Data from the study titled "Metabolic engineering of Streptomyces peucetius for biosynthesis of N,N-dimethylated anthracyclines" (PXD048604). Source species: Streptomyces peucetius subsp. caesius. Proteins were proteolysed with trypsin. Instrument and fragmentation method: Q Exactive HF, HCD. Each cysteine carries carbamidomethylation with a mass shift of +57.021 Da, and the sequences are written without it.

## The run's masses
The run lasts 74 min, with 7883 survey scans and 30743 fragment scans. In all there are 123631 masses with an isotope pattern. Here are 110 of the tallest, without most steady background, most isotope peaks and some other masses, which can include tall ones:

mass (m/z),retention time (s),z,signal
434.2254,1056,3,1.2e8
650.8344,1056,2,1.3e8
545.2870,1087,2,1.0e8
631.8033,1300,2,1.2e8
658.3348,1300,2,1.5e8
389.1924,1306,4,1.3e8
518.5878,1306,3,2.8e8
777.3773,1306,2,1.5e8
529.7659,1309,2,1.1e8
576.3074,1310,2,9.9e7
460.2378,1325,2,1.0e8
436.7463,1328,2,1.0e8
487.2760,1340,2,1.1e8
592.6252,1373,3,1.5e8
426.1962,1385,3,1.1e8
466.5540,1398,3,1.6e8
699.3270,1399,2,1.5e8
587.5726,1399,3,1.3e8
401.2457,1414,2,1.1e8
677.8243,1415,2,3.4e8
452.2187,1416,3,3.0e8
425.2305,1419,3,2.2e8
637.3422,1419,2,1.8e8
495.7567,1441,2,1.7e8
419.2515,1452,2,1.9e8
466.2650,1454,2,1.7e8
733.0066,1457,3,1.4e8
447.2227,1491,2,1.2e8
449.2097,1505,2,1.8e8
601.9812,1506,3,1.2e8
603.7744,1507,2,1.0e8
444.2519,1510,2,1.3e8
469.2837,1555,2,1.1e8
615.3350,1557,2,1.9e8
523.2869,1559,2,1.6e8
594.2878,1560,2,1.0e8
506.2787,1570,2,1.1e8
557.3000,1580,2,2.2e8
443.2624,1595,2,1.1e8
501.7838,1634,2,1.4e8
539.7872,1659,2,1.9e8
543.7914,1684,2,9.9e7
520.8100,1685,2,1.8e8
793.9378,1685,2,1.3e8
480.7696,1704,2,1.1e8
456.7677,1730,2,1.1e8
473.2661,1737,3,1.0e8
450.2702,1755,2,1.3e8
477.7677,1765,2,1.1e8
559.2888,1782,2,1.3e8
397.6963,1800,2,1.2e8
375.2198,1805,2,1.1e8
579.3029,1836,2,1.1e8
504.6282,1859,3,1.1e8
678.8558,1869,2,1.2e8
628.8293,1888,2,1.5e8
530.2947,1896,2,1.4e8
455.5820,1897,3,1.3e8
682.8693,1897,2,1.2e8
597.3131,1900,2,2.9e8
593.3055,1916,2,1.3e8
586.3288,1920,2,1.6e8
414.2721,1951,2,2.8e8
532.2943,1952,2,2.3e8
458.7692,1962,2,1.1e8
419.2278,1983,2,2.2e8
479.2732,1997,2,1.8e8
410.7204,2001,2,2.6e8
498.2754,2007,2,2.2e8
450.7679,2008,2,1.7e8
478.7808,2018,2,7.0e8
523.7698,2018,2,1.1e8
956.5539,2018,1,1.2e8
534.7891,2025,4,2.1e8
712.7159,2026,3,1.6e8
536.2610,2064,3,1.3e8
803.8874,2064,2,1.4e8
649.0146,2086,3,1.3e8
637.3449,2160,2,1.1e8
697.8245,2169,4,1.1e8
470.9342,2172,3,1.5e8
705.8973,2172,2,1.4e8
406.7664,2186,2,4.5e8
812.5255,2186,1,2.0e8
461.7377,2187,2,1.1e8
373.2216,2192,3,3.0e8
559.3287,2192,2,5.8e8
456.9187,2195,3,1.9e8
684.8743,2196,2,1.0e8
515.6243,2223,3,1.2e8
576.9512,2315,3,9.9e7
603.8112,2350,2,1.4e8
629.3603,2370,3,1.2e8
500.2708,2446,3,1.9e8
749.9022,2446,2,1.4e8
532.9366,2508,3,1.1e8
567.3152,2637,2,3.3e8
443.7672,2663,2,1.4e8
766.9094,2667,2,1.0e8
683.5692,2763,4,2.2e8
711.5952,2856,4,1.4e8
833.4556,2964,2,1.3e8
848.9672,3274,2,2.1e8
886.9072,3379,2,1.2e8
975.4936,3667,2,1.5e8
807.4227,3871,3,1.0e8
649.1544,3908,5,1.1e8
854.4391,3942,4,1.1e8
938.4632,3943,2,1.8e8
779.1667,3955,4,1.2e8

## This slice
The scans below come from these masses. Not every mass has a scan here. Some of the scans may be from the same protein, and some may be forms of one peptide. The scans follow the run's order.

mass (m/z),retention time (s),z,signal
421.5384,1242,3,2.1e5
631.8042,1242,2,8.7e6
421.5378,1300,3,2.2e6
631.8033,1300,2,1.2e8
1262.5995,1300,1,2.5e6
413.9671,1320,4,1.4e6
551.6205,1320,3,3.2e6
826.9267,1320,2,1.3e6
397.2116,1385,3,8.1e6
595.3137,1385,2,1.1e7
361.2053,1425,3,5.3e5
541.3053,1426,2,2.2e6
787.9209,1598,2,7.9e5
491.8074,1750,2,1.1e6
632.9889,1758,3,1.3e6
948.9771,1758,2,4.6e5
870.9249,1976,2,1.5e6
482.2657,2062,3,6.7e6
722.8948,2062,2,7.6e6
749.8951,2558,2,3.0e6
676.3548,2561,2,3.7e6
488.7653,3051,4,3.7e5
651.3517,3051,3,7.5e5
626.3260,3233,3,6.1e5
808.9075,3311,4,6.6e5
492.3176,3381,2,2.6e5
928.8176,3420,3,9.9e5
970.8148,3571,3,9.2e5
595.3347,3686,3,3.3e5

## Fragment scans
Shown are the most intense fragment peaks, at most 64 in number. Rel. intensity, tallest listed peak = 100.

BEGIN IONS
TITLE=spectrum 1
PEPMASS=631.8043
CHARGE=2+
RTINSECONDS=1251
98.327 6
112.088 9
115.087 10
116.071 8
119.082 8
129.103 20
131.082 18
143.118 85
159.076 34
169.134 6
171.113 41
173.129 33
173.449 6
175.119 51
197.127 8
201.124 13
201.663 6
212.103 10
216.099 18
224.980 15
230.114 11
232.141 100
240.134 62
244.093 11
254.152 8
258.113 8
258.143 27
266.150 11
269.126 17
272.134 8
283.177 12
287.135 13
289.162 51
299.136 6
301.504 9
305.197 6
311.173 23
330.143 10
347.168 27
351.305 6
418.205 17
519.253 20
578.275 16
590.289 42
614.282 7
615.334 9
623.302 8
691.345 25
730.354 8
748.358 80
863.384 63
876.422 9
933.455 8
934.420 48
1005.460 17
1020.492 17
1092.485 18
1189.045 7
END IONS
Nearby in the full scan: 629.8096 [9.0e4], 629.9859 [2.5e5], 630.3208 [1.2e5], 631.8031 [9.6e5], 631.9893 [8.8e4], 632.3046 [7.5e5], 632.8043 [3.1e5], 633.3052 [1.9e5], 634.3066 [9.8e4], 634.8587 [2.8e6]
Assigned peaks: 175.119 (y1), 232.141 (y2), 347.168 (y3), 418.205 (y4), 519.253 (y5), 590.289 (y6), 691.345 (y7), 748.358 (y8), 863.384 (y9), 934.420 (y10), 1005.460 (y11), 1092.485 (y12), 171.113 (b2), 258.143 (b3), 330.143 (y3-NH3), 730.354 (y8-H2O), 240.134 (b3-H2O), 311.173 (b4-H2O), 143.118 (a2), 131.082 (int(SA-CO)), 159.076 (int(SA)), 173.129 (int(LS-CO)), 201.124 (int(LS)), 212.103 (int(SAA-H2O)), 230.114 (int(SAA)), 244.093 (int(ADG)), 112.088 (imm R-NH3)
Peptide: GLSAADGTATADGR
Match confidence: very strong
Runners-up: none

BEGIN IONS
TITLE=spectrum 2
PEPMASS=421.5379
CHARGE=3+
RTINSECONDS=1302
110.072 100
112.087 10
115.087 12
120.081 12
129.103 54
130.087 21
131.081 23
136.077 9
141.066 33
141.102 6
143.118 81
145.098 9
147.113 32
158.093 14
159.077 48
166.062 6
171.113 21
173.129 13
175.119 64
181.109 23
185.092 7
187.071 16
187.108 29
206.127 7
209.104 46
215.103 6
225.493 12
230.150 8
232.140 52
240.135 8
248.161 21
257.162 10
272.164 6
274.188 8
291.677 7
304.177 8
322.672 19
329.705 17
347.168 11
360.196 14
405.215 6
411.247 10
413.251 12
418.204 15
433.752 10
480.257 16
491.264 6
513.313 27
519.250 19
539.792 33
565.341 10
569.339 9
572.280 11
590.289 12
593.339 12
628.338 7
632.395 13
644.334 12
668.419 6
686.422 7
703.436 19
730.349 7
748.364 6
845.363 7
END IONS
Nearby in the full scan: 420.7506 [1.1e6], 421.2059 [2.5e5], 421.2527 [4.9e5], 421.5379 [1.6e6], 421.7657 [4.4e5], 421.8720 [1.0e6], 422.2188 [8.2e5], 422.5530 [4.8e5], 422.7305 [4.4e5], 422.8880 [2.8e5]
The same neutral mass as scan 1, in a different charge state. The peaks in common include that scan's b2, y1, y2, y3, y4, y5, y6 and y8.
Assigned peaks: 175.119 (y1), 232.140 (y2), 347.168 (y3), 418.204 (y4), 519.250 (y5), 590.289 (y6), 748.364 (y8), 171.113 (b2), 158.093 (y1-NH3), 572.280 (y6-H2O), 730.349 (y8-H2O), 240.135 (b3-H2O), 143.118 (a2), 230.150 (a3), 112.087 (imm R-NH3)
Peptide: GLSAADGTATADGR
Match confidence: very strong
Runners-up: none

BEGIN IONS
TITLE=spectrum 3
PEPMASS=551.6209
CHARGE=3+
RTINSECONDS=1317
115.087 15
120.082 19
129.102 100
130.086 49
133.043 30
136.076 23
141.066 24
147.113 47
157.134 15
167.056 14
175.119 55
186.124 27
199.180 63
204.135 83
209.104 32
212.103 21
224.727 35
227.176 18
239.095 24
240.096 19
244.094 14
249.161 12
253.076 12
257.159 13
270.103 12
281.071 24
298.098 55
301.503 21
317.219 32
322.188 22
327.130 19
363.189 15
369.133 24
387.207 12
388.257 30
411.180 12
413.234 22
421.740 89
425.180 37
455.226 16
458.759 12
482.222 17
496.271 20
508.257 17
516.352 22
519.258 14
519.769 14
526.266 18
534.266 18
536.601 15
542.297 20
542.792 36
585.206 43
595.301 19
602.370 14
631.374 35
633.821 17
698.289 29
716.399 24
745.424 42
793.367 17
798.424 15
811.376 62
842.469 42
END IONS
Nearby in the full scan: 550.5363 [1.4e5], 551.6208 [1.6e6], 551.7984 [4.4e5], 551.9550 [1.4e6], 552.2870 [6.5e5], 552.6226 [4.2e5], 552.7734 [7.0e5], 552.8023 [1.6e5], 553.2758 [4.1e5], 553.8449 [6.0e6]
Assigned peaks: 147.113 (y1), 204.135 (y2), 317.219 (y3), 388.257 (y4), 516.352 (y5), 631.374 (y6), 745.424 (y7), 842.469 (y8), 421.740 (y8++), 633.821 (y12++), 227.176 (b2), 387.207 (b3), 595.301 (b5), 811.376 (b7), 129.102 (y1-H2O), 130.086 (y1-NH3), 186.124 (y2-H2O), 413.234 (y8-NH3++), 793.367 (b7-H2O), 199.180 (a2), 327.130 (int(DPN)), 369.133 (int(CHA)), 411.180 (int(LCH)), 425.180 (int(HATD)), 455.226 (int(PNDK)), 482.222 (int(LCHA)), 526.266 (int(PNDKA)), 133.043 (imm C(cam))
Peptide: ILCHATDPNDKAIGK
Match confidence: very strong
Runners-up: none
Source protein: ABC transporter substrate-binding protein (OGH68_27020, A0ABY6IFP2)

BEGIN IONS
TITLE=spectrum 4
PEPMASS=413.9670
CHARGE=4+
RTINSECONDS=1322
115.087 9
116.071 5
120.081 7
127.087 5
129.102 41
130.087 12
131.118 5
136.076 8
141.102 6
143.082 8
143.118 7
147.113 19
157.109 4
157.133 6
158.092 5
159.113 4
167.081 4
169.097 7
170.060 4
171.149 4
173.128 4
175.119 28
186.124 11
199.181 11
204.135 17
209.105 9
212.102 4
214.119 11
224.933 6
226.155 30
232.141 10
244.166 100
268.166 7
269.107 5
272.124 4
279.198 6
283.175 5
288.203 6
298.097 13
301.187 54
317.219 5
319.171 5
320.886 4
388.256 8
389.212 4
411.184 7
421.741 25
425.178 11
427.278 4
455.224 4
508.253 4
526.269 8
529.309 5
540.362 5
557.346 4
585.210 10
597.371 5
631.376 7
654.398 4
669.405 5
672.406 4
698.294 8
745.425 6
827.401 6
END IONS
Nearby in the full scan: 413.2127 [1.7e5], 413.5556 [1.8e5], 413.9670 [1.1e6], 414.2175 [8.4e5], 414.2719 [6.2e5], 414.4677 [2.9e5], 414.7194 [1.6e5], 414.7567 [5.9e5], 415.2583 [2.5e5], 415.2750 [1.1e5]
The same neutral mass as scan 3, at another charge and at about the same time. Recurring here: that scan's y1, y2, y3, y4, y6, y7 and y8++.
Assigned peaks: 147.113 (y1), 204.135 (y2), 317.219 (y3), 159.113 (y3++), 388.256 (y4), 631.376 (y6), 745.425 (y7), 421.741 (y8++), 129.102 (y1-H2O), 130.087 (y1-NH3), 186.124 (y2-H2O), 199.181 (a2)
Peptide: ILCHATDPNDKAIGK
Match confidence: very strong
Runners-up: none
Source protein: ABC transporter substrate-binding protein (OGH68_27020, A0ABY6IFP2)

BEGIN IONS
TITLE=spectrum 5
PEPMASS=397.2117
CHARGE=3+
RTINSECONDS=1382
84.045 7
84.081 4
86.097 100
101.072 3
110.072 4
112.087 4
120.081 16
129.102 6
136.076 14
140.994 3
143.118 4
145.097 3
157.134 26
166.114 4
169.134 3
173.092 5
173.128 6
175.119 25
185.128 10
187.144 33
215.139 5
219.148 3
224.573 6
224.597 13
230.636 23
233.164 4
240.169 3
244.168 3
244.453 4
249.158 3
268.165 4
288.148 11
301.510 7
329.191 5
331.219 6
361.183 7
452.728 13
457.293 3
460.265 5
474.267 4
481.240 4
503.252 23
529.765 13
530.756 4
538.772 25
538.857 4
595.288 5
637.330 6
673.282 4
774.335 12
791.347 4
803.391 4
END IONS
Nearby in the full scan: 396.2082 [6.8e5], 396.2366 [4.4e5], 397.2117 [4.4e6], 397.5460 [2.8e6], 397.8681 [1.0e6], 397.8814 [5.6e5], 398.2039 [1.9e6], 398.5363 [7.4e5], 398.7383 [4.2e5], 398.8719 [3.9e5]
Assigned peaks: 175.119 (y1), 331.219 (y2), 166.114 (y2++), 460.265 (y3), 230.636 (y3++), 288.148 (y4++), 452.728 (y7++), 503.252 (y8++), 538.772 (y9++), 185.128 (b2), 774.335 (y6-NH3), 529.765 (y9-H2O++), 268.165 (b3-H2O), 157.134 (a2), 145.097 (int(AT-CO)), 173.092 (int(AT)), 187.144 (int(TL-CO)), 215.139 (int(TL)), 84.045 (imm E-H2O), 86.097 (imm L/I), 112.087 (imm R-NH3)
Peptide: LATLTDDERR
Match confidence: very strong
Runners-up: none

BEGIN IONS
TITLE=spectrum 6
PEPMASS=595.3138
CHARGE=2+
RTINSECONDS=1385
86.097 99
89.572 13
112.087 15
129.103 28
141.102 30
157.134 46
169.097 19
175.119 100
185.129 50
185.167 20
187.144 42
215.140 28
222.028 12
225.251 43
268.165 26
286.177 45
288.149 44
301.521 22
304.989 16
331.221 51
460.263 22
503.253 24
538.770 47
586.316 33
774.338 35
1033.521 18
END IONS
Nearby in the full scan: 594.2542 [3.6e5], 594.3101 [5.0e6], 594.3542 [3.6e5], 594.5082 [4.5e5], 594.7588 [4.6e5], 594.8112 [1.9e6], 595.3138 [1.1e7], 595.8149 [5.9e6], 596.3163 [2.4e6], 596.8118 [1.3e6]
Same neutral mass as scan 5, at another charge and at about the same time. The peaks in common include that scan's b2, y1, y2, y3, y8++ and y9++.
Assigned peaks: 175.119 (y1), 331.221 (y2), 460.263 (y3), 503.253 (y8++), 538.770 (y9++), 185.129 (b2), 286.177 (b3), 774.338 (y6-NH3), 268.165 (b3-H2O), 157.134 (a2), 187.144 (int(TL-CO)), 215.140 (int(TL)), 86.097 (imm L/I), 112.087 (imm R-NH3)
Peptide: LATLTDDERR
Match confidence: very strong
Runners-up: none

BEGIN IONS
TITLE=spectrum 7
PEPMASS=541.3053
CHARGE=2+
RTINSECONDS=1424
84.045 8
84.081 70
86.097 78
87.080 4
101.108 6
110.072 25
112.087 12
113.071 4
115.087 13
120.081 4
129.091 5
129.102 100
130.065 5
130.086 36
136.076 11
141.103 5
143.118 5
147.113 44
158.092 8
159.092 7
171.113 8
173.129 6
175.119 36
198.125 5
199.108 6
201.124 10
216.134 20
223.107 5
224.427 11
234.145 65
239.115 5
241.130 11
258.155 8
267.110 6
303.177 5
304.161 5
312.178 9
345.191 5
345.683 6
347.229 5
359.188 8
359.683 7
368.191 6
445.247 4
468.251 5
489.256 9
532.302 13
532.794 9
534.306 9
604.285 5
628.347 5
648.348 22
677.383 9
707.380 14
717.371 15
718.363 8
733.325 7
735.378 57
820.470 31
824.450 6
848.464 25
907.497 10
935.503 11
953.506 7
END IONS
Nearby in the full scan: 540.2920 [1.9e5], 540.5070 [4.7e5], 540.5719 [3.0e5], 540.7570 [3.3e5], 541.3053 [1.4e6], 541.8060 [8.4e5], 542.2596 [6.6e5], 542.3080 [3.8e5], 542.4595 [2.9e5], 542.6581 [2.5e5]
Assigned peaks: 147.113 (y1), 234.145 (y2), 347.229 (y3), 824.450 (y7), 258.155 (b2), 534.306 (b4), 648.348 (b5), 735.378 (b6), 368.191 (b6++), 848.464 (b7), 935.503 (b8), 468.251 (b8++), 129.102 (y1-H2O), 130.086 (y1-NH3), 216.134 (y2-H2O), 241.130 (b2-NH3), 717.371 (b6-H2O), 359.188 (b6-H2O++), 359.683 (b6-NH3++), 707.380 (a6), 820.470 (a7), 907.497 (a8), 532.302 (precursor-H2O++), 532.794 (precursor-NH3++), 173.129 (int(SL-CO)), 201.124 (int(SL)), 84.081 (imm K-NH3), 86.097 (imm L/I), 101.108 (imm K), 112.087 (imm R-NH3), 136.076 (imm Y)
Peptide: TRLYNSLSK
Match confidence: very strong
Runners-up: none

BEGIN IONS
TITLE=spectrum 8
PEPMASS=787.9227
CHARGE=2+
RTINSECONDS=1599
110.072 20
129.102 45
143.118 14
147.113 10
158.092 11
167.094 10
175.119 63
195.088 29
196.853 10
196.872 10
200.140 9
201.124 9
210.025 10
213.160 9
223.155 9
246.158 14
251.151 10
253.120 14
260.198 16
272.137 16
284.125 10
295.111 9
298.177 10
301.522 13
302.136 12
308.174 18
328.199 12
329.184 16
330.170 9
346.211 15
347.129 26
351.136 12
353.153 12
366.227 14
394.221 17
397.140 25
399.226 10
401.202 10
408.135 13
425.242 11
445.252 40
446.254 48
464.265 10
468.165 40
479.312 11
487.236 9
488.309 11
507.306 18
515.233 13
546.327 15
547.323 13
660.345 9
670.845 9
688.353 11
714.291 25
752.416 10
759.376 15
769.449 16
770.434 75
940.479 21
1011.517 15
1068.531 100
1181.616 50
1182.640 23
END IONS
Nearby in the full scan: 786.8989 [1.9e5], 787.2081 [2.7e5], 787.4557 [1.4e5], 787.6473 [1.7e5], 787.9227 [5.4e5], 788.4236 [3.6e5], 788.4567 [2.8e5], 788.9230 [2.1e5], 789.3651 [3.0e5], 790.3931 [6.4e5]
Assigned peaks: 175.119 (y1), 547.323 (y5), 940.479 (y8), 1011.517 (y9), 1068.531 (y10), 1181.616 (y11), 688.353 (y13++), 200.140 (b2), 394.221 (b4), 507.306 (b5), 158.092 (y1-NH3), 366.227 (a4), 479.312 (a5), 308.174 (int(GHL)), 330.170 (int(ESI)), 401.202 (int(ESIA)), 110.072 (imm H)
Peptide: AKGHLGATYESIATR
Match confidence: very strong
Runners-up: none

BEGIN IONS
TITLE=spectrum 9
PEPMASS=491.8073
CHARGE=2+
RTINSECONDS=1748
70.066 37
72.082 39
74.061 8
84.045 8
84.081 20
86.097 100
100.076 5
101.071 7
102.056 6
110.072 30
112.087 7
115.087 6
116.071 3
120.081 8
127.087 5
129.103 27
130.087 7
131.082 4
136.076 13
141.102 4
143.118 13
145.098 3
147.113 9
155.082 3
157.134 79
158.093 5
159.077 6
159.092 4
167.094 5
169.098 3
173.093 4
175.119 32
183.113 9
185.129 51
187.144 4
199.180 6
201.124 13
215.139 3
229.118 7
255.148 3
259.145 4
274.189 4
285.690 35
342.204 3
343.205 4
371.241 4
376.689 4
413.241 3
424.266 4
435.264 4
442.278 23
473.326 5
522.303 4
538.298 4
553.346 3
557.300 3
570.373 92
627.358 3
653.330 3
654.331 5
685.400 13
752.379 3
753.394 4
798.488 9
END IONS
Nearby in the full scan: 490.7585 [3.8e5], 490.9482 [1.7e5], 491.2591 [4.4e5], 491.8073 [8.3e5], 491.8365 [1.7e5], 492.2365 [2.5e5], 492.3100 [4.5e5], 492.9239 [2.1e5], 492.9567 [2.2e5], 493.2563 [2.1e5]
Assigned peaks: 147.113 (y1), 473.326 (y4), 570.373 (y5), 285.690 (y5++), 685.400 (y6), 343.205 (y6++), 798.488 (y7), 185.129 (b2), 413.241 (b4), 129.103 (y1-H2O), 130.087 (y1-NH3), 553.346 (y5-NH3), 157.134 (a2), 141.102 (int(PA-CO)), 169.098 (int(PA)), 201.124 (int(LD-CO)), 229.118 (int(LD)), 342.204 (int(LLD)), 424.266 (int(PAVR)), 70.066 (imm P), 72.082 (imm V), 84.081 (imm K-NH3), 86.097 (imm L/I), 112.087 (imm R-NH3)
Peptide: ALLDPAVRK
Match confidence: very strong
Runners-up: none
Source protein: ABC transporter substrate-binding protein (OGH68_27020, A0ABY6IFP2)

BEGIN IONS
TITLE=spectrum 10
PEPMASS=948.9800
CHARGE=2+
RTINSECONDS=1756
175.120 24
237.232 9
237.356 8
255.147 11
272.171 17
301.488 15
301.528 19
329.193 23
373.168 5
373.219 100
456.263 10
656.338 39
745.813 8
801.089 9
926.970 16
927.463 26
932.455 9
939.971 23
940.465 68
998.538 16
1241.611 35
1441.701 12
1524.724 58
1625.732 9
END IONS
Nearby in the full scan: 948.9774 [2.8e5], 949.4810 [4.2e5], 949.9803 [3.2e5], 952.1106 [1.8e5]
Assigned peaks: 175.120 (y1), 272.171 (y2), 373.219 (y3), 656.338 (y6), 1441.701 (y14), 456.263 (b4), 998.538 (b10), 1241.611 (b12), 1524.724 (b15), 255.147 (y2-NH3), 939.971 (precursor-H2O++), 940.465 (precursor-NH3++)
Peptide: RAVELGGSVENEPADTPR
Match confidence: strong
Runners-up: none
Source protein: Anthracycline biosynthesis protein DnrV (dnrV, Q9ZAU2)

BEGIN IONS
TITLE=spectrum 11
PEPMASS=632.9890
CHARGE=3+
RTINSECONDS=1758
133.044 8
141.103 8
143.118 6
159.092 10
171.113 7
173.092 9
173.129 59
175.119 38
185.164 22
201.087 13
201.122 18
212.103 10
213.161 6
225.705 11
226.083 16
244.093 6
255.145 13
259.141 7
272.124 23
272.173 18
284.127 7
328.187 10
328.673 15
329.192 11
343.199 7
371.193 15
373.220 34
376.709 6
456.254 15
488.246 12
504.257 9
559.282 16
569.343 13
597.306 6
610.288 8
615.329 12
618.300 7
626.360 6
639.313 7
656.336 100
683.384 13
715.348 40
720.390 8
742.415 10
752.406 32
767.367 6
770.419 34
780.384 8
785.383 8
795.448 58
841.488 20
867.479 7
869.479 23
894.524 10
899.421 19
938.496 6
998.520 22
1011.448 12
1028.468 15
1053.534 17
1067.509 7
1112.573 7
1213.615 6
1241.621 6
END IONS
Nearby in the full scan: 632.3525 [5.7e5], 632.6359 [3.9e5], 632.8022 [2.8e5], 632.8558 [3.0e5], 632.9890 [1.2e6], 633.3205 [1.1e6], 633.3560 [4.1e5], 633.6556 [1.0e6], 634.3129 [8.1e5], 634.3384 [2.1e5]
Same neutral mass as scan 10, at another charge and at about the same time. The peaks in common include that scan's b4, b10, b12, y1, y2, y3 and y6.
Assigned peaks: 175.119 (y1), 272.173 (y2), 373.220 (y3), 488.246 (y4), 559.282 (y5), 656.336 (y6), 328.673 (y6++), 785.383 (y7), 899.421 (y8), 1028.468 (y9), 456.254 (b4), 569.343 (b5), 626.360 (b6), 683.384 (b7), 770.419 (b8), 869.479 (b9), 998.520 (b10), 1112.573 (b11), 1241.621 (b12), 255.145 (y2-NH3), 639.313 (y6-NH3), 767.367 (y7-H2O), 1011.448 (y9-NH3), 752.406 (b8-H2O), 376.709 (b8-H2O++), 841.488 (a9), 1213.615 (a12), 143.118 (int(AV-CO)), 171.113 (int(AV)), 226.083 (int(EN-H2O)), 244.093 (int(EN))
Peptide: RAVELGGSVENEPADTPR
Match confidence: very strong
Runners-up: none
Source protein: Anthracycline biosynthesis protein DnrV (dnrV, Q9ZAU2)

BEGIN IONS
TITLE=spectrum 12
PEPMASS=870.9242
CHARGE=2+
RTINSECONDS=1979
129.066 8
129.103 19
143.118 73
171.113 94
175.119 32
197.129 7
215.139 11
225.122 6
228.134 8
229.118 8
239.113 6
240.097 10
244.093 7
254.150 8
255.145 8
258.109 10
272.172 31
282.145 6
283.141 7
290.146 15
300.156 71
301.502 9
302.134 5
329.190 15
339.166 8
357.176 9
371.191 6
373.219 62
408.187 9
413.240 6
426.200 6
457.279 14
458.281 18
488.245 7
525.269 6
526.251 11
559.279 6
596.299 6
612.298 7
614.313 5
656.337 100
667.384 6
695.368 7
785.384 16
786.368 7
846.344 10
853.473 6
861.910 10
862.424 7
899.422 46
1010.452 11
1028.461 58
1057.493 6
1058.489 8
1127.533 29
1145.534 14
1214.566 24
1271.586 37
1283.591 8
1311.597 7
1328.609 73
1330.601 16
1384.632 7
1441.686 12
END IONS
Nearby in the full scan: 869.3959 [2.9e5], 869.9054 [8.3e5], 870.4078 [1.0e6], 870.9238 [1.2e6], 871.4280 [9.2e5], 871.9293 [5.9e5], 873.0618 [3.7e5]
Compared with scan 11, the neutral mass is about 156.11 Da lighter. Shared peaks include that scan's y2, y3, y4, y5, y6, y7, y8 and y9. Moved by the same mass: that scan's b5 to 413.240 (b4 here), b8 to 614.313 (b7 here).
Assigned peaks: 175.119 (y1), 272.172 (y2), 373.219 (y3), 488.245 (y4), 559.279 (y5), 656.337 (y6), 785.384 (y7), 899.422 (y8), 1028.461 (y9), 1127.533 (y10), 1214.566 (y11), 1271.586 (y12), 1328.609 (y13), 1441.686 (y14), 171.113 (b2), 300.156 (b3), 413.240 (b4), 614.313 (b7), 255.145 (y2-NH3), 1010.452 (y9-H2O), 282.145 (b3-H2O), 596.299 (b7-H2O), 695.368 (b8-H2O), 143.118 (a2), 228.134 (int(LGG)), 229.118 (int(VE)), 244.093 (int(EN)), 357.176 (int(ELGG))
Peptide: AVELGGSVENEPADTPR
Match confidence: very strong
Runners-up: none
Source protein: Anthracycline biosynthesis protein DnrV (dnrV, Q9ZAU2)

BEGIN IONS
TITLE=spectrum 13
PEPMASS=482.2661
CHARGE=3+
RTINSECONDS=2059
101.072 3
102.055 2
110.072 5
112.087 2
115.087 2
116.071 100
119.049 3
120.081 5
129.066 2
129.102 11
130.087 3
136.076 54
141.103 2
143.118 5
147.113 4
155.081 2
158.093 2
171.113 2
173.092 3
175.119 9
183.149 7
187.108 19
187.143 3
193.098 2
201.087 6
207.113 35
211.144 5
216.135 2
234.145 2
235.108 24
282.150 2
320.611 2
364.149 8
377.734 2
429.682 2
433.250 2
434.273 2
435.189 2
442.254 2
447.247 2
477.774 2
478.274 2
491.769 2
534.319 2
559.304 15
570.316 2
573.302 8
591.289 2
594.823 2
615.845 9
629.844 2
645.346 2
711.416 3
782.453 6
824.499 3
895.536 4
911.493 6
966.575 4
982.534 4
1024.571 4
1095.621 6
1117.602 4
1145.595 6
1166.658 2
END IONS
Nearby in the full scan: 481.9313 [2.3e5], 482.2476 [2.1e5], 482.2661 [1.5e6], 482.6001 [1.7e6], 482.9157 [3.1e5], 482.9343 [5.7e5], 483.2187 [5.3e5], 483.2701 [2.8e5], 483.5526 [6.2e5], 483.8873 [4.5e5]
Assigned peaks: 116.071 (y1), 187.108 (y2), 235.108 (b2), 364.149 (b3), 435.189 (b4), 1145.595 (b10), 573.302 (b10++), 629.844 (b11++), 207.113 (a2), 1117.602 (a10), 173.092 (int(AE-CO)), 183.149 (int(PL-CO)), 201.087 (int(AE)), 211.144 (int(PL)), 102.055 (imm E), 112.087 (imm R-NH3), 136.076 (imm Y)
Peptide: YAEAKDRTPLIAP
Match confidence: very strong
Runners-up: none

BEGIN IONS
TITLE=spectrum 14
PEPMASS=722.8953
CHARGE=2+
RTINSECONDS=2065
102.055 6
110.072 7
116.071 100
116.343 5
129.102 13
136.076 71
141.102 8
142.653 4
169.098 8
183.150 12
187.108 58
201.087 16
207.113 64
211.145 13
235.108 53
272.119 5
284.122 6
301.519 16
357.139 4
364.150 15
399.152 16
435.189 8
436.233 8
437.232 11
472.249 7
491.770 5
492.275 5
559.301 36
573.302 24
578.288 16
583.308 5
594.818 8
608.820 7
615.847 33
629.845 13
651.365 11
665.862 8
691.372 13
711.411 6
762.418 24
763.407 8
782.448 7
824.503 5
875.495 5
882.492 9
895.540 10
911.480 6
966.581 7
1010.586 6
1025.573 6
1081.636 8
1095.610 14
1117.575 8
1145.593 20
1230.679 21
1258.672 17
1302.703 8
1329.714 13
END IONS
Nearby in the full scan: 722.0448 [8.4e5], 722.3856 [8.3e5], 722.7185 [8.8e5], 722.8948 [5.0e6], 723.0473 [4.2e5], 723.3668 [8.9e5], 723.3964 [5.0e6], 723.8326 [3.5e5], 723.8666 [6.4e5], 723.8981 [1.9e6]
Same neutral mass as scan 13, at another charge and at about the same time. Shared peaks include that scan's b2, b3, b4, b10, b10++, b11++, y1 and y2.
Assigned peaks: 116.071 (y1), 187.108 (y2), 882.492 (y8), 1010.586 (y9), 1081.636 (y10), 235.108 (b2), 364.150 (b3), 435.189 (b4), 1145.593 (b10), 573.302 (b10++), 1258.672 (b11), 629.845 (b11++), 1329.714 (b12), 169.098 (y2-H2O), 207.113 (a2), 1230.679 (a11), 183.150 (int(PL-CO)), 201.087 (int(AE)), 211.145 (int(PL)), 102.055 (imm E), 136.076 (imm Y)
Peptide: YAEAKDRTPLIAP
Match confidence: very strong
Runners-up: none

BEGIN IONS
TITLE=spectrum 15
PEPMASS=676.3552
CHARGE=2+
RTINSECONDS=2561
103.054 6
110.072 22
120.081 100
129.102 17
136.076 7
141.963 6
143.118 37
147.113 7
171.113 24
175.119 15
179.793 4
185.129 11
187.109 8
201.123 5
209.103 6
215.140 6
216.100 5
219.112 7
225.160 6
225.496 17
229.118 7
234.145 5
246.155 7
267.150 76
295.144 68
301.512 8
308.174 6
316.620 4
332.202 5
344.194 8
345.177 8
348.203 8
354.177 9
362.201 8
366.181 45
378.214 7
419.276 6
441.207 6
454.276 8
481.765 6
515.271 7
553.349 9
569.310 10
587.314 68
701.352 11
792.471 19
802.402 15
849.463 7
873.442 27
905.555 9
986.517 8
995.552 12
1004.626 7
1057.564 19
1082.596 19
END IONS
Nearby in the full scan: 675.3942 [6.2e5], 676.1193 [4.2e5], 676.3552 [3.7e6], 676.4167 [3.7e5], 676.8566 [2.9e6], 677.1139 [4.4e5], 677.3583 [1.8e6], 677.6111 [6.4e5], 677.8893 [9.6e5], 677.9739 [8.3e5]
Assigned peaks: 147.113 (y1), 234.145 (y2), 362.201 (y3), 587.314 (y6), 701.352 (y7), 802.402 (y8), 873.442 (y9), 986.517 (y10), 1057.564 (y11), 295.144 (b2), 366.181 (b3), 129.102 (y1-H2O), 344.194 (y3-H2O), 345.177 (y3-NH3), 569.310 (y6-H2O), 267.150 (a2), 185.129 (int(AL)), 216.100 (int(TN)), 219.112 (int(FA)), 354.177 (int(PGAQ)), 441.207 (int(PGAQS)), 120.081 (imm F)
Peptide: FFALATNPGAQSK
Match confidence: very strong
Runners-up: none
Source protein: ABC transporter substrate-binding protein (OGH68_27020, A0ABY6IFP2)

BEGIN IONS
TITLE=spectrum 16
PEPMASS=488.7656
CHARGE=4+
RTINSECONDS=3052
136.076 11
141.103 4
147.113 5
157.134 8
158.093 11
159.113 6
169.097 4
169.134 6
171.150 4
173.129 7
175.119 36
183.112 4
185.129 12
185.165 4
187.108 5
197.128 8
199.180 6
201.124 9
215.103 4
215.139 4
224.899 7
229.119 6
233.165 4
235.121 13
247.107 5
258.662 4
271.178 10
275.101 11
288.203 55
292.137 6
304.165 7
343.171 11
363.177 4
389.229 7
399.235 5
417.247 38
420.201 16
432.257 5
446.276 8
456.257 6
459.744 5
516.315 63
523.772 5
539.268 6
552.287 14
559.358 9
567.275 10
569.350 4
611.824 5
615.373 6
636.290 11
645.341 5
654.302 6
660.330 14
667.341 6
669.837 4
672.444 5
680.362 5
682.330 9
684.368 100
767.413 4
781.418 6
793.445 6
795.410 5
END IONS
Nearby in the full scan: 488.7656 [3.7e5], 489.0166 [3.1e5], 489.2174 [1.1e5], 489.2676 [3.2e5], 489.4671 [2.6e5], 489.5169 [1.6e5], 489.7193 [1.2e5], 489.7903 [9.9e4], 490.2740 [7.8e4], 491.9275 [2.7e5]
Assigned peaks: 175.119 (y1), 288.203 (y2), 417.247 (y3), 516.315 (y4), 258.662 (y4++), 343.171 (b3), 456.257 (b4), 684.368 (b6), 781.418 (b7), 459.744 (b8++), 523.772 (b10++), 552.287 (b11++), 158.093 (y1-NH3), 271.178 (y2-NH3), 399.235 (y3-H2O), 667.341 (b6-NH3), 660.330 (b13-H2O++), 159.113 (int(SV-CO)), 169.097 (int(SV-H2O)), 187.108 (int(SV)), 201.124 (int(DL-CO)), 229.119 (int(DL)), 235.121 (int(PH)), 363.177 (int(PHGA)), 420.201 (int(PHGAG))
Peptide: RADLLDPHGAGFSVVELR
Match confidence: very strong
Runners-up: none
Source protein: Anthracycline biosynthesis protein DnrV (dnrV, Q9ZAU2)

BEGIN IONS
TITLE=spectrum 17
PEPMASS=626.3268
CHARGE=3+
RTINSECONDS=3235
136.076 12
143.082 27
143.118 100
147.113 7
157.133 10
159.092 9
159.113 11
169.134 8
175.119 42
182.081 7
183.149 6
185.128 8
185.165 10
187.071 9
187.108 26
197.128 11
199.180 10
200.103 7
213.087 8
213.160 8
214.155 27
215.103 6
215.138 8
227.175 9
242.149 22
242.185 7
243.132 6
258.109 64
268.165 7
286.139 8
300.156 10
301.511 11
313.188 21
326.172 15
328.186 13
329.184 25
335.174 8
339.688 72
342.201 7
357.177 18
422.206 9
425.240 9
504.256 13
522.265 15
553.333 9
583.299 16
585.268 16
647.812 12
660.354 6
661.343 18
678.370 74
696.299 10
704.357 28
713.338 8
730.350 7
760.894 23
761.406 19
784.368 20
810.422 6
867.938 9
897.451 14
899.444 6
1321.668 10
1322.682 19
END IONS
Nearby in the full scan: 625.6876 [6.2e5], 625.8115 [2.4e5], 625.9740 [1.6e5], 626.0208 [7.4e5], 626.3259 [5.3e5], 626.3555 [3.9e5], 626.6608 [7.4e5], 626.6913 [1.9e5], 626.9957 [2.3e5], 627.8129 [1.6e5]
Assigned peaks: 175.119 (y1), 678.370 (y5), 339.688 (y5++), 583.299 (y10++), 647.812 (y11++), 704.357 (y12++), 760.894 (y13++), 143.082 (b2), 258.109 (b3), 357.177 (b4), 660.354 (y5-H2O), 661.343 (y5-NH3), 329.184 (a4), 286.139 (int(ADV)), 300.156 (int(LEG)), 328.186 (int(DVI)), 504.256 (int(PSYR)), 136.076 (imm Y)
Peptide: AADVILEGMLADPSYRR
Match confidence: very strong
Runners-up: none

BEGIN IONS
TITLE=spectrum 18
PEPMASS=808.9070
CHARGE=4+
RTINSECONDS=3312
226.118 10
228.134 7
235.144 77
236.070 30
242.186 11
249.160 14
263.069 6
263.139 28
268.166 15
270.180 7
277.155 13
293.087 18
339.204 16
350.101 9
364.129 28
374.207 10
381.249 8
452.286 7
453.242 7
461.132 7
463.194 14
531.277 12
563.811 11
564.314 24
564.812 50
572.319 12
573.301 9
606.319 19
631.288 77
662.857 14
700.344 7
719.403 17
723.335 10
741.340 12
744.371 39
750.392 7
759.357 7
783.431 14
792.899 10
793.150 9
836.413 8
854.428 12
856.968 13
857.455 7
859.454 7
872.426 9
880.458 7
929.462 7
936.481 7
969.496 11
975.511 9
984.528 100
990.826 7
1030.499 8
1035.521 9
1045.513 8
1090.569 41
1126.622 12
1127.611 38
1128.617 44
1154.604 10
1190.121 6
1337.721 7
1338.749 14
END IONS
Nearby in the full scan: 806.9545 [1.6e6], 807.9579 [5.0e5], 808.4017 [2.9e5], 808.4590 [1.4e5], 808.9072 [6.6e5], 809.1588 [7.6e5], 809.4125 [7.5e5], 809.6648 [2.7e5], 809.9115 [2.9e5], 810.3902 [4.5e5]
Assigned peaks: 572.319 (y6), 606.319 (y11++), 662.857 (y12++), 719.403 (y13++), 783.431 (y14++), 856.968 (y15++), 984.528 (y18++), 1090.569 (y20++), 1154.604 (y21++), 1190.121 (y22++), 880.458 (y24+++), 990.826 (y27+++), 263.139 (b2), 975.511 (y18-H2O++), 235.144 (a2), 226.118 (int(APG)), 350.101 (int(SDM[Oxidation])), 452.286 (int(QILP))
Peptide: VYESDM[Oxidation]IAKPDPGTFQILPWRAEAPGTAR
Match confidence: strong
Runners-up: none

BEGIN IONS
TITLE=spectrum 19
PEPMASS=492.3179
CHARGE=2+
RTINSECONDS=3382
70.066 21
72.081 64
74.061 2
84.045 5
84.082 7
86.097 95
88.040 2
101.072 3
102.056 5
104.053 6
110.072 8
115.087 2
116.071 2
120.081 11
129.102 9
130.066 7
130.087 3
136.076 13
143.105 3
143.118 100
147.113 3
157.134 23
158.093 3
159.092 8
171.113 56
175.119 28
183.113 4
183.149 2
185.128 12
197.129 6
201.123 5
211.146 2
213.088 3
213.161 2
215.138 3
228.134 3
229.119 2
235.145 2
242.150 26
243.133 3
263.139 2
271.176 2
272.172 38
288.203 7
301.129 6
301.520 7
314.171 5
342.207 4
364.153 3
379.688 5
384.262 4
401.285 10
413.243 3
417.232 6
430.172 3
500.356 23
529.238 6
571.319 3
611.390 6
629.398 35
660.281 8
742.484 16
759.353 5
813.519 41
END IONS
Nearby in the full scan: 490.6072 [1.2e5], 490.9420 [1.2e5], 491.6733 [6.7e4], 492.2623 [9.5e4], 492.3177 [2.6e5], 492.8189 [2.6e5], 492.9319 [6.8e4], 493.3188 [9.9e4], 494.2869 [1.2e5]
Assigned peaks: 175.119 (y1), 288.203 (y2), 401.285 (y3), 500.356 (y4), 629.398 (y5), 742.484 (y6), 813.519 (y7), 171.113 (b2), 242.150 (b3), 158.093 (y1-NH3), 271.176 (y2-NH3), 384.262 (y3-NH3), 611.390 (y5-H2O), 143.118 (a2), 157.134 (int(AL-CO)), 185.128 (int(AL)), 201.123 (int(EV-CO)), 213.161 (int(VL)), 215.138 (int(LE-CO)), 229.119 (int(EV)), 243.133 (int(LE)), 314.171 (int(ALE)), 413.243 (int(VALE)), 72.081 (imm V), 84.045 (imm E-H2O), 86.097 (imm L/I), 102.056 (imm E)
Peptide: AVALEVLLR
Match confidence: very strong
Runners-up: none

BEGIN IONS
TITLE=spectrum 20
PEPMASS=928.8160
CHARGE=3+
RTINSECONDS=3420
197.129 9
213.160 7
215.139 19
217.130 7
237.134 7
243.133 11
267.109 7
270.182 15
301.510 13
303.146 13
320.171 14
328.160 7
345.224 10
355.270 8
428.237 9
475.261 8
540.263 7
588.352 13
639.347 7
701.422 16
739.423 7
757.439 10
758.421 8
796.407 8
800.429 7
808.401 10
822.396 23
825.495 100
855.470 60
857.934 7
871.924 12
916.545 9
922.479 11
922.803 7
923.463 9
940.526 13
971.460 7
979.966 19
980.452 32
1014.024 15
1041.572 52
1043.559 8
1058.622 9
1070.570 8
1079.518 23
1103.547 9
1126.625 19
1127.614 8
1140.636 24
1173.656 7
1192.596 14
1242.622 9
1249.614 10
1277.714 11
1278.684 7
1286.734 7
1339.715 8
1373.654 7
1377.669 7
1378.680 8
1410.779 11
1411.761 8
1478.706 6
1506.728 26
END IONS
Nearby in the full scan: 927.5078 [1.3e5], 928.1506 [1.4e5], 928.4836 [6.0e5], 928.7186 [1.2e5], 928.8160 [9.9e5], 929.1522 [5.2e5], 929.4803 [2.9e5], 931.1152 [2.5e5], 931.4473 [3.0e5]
Assigned peaks: 825.495 (y7), 940.526 (y8), 1041.572 (y9), 1140.636 (y10), 1277.714 (y11), 639.347 (y11++), 796.407 (y14++), 320.171 (b2), 980.452 (b8), 1079.518 (b9), 540.263 (b9++), 1192.596 (b10), 1249.614 (b11), 1377.669 (b12), 1506.728 (b13), 822.396 (b14++), 871.924 (b15++), 979.966 (b17++), 303.146 (b2-NH3), 971.460 (b17-NH3++), 922.479 (precursor-H2O+++), 922.803 (precursor-NH3+++), 213.160 (int(VI)), 237.134 (int(HV)), 267.109 (int(EH)), 270.182 (int(VIG)), 328.160 (int(QQA)), 1378.680 (b12 isotope)
Peptide: YRPESFAEVIGQEHVTDPLQQALR isolated at M+1
Match confidence: strong
Runners-up: none
Source protein: DNA polymerase III subunit gamma/tau (dnaX, A0ABY6I7Y9)

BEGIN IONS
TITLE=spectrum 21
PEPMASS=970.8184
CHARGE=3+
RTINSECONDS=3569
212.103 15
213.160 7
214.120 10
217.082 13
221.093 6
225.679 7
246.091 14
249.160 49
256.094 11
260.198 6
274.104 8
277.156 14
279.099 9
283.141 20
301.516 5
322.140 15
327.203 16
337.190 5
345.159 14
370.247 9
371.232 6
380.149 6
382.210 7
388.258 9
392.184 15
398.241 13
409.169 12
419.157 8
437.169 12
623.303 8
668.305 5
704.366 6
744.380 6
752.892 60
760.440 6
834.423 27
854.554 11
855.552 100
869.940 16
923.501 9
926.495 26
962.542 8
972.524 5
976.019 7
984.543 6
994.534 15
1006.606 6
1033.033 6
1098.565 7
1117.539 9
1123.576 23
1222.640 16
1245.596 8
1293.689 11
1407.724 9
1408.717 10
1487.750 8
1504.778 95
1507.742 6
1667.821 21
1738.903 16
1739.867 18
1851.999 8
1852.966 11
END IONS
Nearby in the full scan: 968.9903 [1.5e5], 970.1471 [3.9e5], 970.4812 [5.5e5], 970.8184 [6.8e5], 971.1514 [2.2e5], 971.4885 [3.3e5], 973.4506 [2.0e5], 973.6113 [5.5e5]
Assigned peaks: 260.198 (y2), 388.258 (y3), 760.440 (y6), 923.501 (y7), 994.534 (y8), 1123.576 (y9), 1222.640 (y10), 1293.689 (y11), 1407.724 (y12), 704.366 (y12++), 1504.778 (y13), 752.892 (y13++), 1667.821 (y14), 834.423 (y14++), 1738.903 (y15), 869.940 (y15++), 926.495 (y16++), 976.019 (y17++), 1033.033 (y18++), 1098.565 (y19++), 277.156 (b2), 392.184 (b3), 370.247 (y3-H2O), 371.232 (y3-NH3), 1487.750 (y13-NH3), 744.380 (y13-NH3++), 249.160 (a2), 212.103 (int(PN)), 213.160 (int(VL)), 214.120 (int(NV)), 217.082 (int(DT)), 221.093 (int(GY)), 246.091 (int(MN)), 256.094 (int(DTG-H2O)), 274.104 (int(DTG)), 279.099 (int(YD)), 283.141 (int(PNA)), 322.140 (int(TGY)), 327.203 (int(NVL)), 345.159 (int(MNV)), 380.149 (int(YDT)), 382.210 (int(PNAV)), 398.241 (int(NVLA)), 437.169 (int(YDTG)), 1408.717 (y12 isotope)
Peptide: LYDTGYMNVLAYPNAVEAYRTDQIK isolated at M+2
Match confidence: very strong
Runners-up: none
Source protein: ABC transporter substrate-binding protein (OGH68_27020, A0ABY6IFP2)

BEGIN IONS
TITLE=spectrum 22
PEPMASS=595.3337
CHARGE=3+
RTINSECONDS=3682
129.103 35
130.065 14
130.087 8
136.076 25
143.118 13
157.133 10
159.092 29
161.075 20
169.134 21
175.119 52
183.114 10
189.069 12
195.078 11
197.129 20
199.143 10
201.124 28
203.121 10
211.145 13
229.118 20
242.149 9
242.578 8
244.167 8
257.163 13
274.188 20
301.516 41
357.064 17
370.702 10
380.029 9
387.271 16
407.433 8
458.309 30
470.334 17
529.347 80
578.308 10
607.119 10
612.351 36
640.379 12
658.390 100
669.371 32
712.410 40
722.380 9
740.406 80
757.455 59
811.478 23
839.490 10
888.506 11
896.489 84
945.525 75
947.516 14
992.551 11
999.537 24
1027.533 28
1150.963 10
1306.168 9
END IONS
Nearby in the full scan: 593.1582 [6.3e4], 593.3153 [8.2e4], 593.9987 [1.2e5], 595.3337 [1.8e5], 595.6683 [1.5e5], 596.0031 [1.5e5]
Assigned peaks: 175.119 (y1), 274.188 (y2), 387.271 (y3), 458.309 (y4), 529.347 (y5), 658.390 (y6), 757.455 (y7), 888.506 (y8), 945.525 (y9), 612.351 (b5), 669.371 (b6), 740.406 (b7), 370.702 (b7++), 896.489 (b9), 1027.533 (b10), 257.163 (y2-NH3), 640.379 (y6-H2O), 578.308 (y12-NH3++), 712.410 (a7), 999.537 (a10), 161.075 (int(GM-CO)), 189.069 (int(GM)), 201.124 (int(VE-CO)), 229.118 (int(VE)), 242.149 (int(QI))
Peptide: RQIVDGAVGMVEAALVR
Match confidence: very strong
Runners-up: none

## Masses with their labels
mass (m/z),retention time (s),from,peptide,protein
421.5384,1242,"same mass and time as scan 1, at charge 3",GLSAADGTATADGR,-
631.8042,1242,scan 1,GLSAADGTATADGR,-
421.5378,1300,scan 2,GLSAADGTATADGR,-
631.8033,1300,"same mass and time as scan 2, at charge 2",GLSAADGTATADGR,-
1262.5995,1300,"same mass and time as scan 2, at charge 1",GLSAADGTATADGR,-
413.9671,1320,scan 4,ILCHATDPNDKAIGK,ABC transporter substrate-binding protein (A0ABY6IFP2)
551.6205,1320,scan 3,ILCHATDPNDKAIGK,ABC transporter substrate-binding protein (A0ABY6IFP2)
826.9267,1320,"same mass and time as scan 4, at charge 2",ILCHATDPNDKAIGK,ABC transporter substrate-binding protein (A0ABY6IFP2)
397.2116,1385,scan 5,LATLTDDERR,-
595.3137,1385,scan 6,LATLTDDERR,-
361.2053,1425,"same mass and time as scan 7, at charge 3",TRLYNSLSK,-
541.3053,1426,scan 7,TRLYNSLSK,-
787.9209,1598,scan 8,AKGHLGATYESIATR,-
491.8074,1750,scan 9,ALLDPAVRK,ABC transporter substrate-binding protein (A0ABY6IFP2)
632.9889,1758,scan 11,RAVELGGSVENEPADTPR,dnrV
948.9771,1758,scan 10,RAVELGGSVENEPADTPR,dnrV
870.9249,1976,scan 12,AVELGGSVENEPADTPR,dnrV
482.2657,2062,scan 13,YAEAKDRTPLIAP,-
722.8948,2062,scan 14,YAEAKDRTPLIAP,-
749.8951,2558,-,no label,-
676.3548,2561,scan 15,FFALATNPGAQSK,ABC transporter substrate-binding protein (A0ABY6IFP2)
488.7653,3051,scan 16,RADLLDPHGAGFSVVELR,dnrV
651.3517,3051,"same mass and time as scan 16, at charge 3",RADLLDPHGAGFSVVELR,dnrV
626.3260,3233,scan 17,AADVILEGMLADPSYRR,-
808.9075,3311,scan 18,VYESDM[Oxidation]IAKPDPGTFQILPWRAEAPGTAR,-
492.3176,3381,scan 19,AVALEVLLR,-
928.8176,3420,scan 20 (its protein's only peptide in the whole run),YRPESFAEVIGQEHVTDPLQQALR isolated at M+1,dnaX (rests on one peptide)
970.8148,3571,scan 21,LYDTGYMNVLAYPNAVEAYRTDQIK isolated at M+2,ABC transporter substrate-binding protein (A0ABY6IFP2)
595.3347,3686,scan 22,RQIVDGAVGMVEAALVR,-

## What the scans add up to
- Scans 3, 4, 9, 15 and 21: 4 peptides of ABC transporter substrate-binding protein (OGH68_27020, A0ABY6IFP2). These scans cover residues 304-316, 327-335, 415-429 and 530-554 of its 625 residues.
- Scans 10, 11, 12 and 16: 3 peptides of Anthracycline biosynthesis protein DnrV (dnrV, Q9ZAU2). These scans cover residues 227-244 and 247-264 of its 275 residues.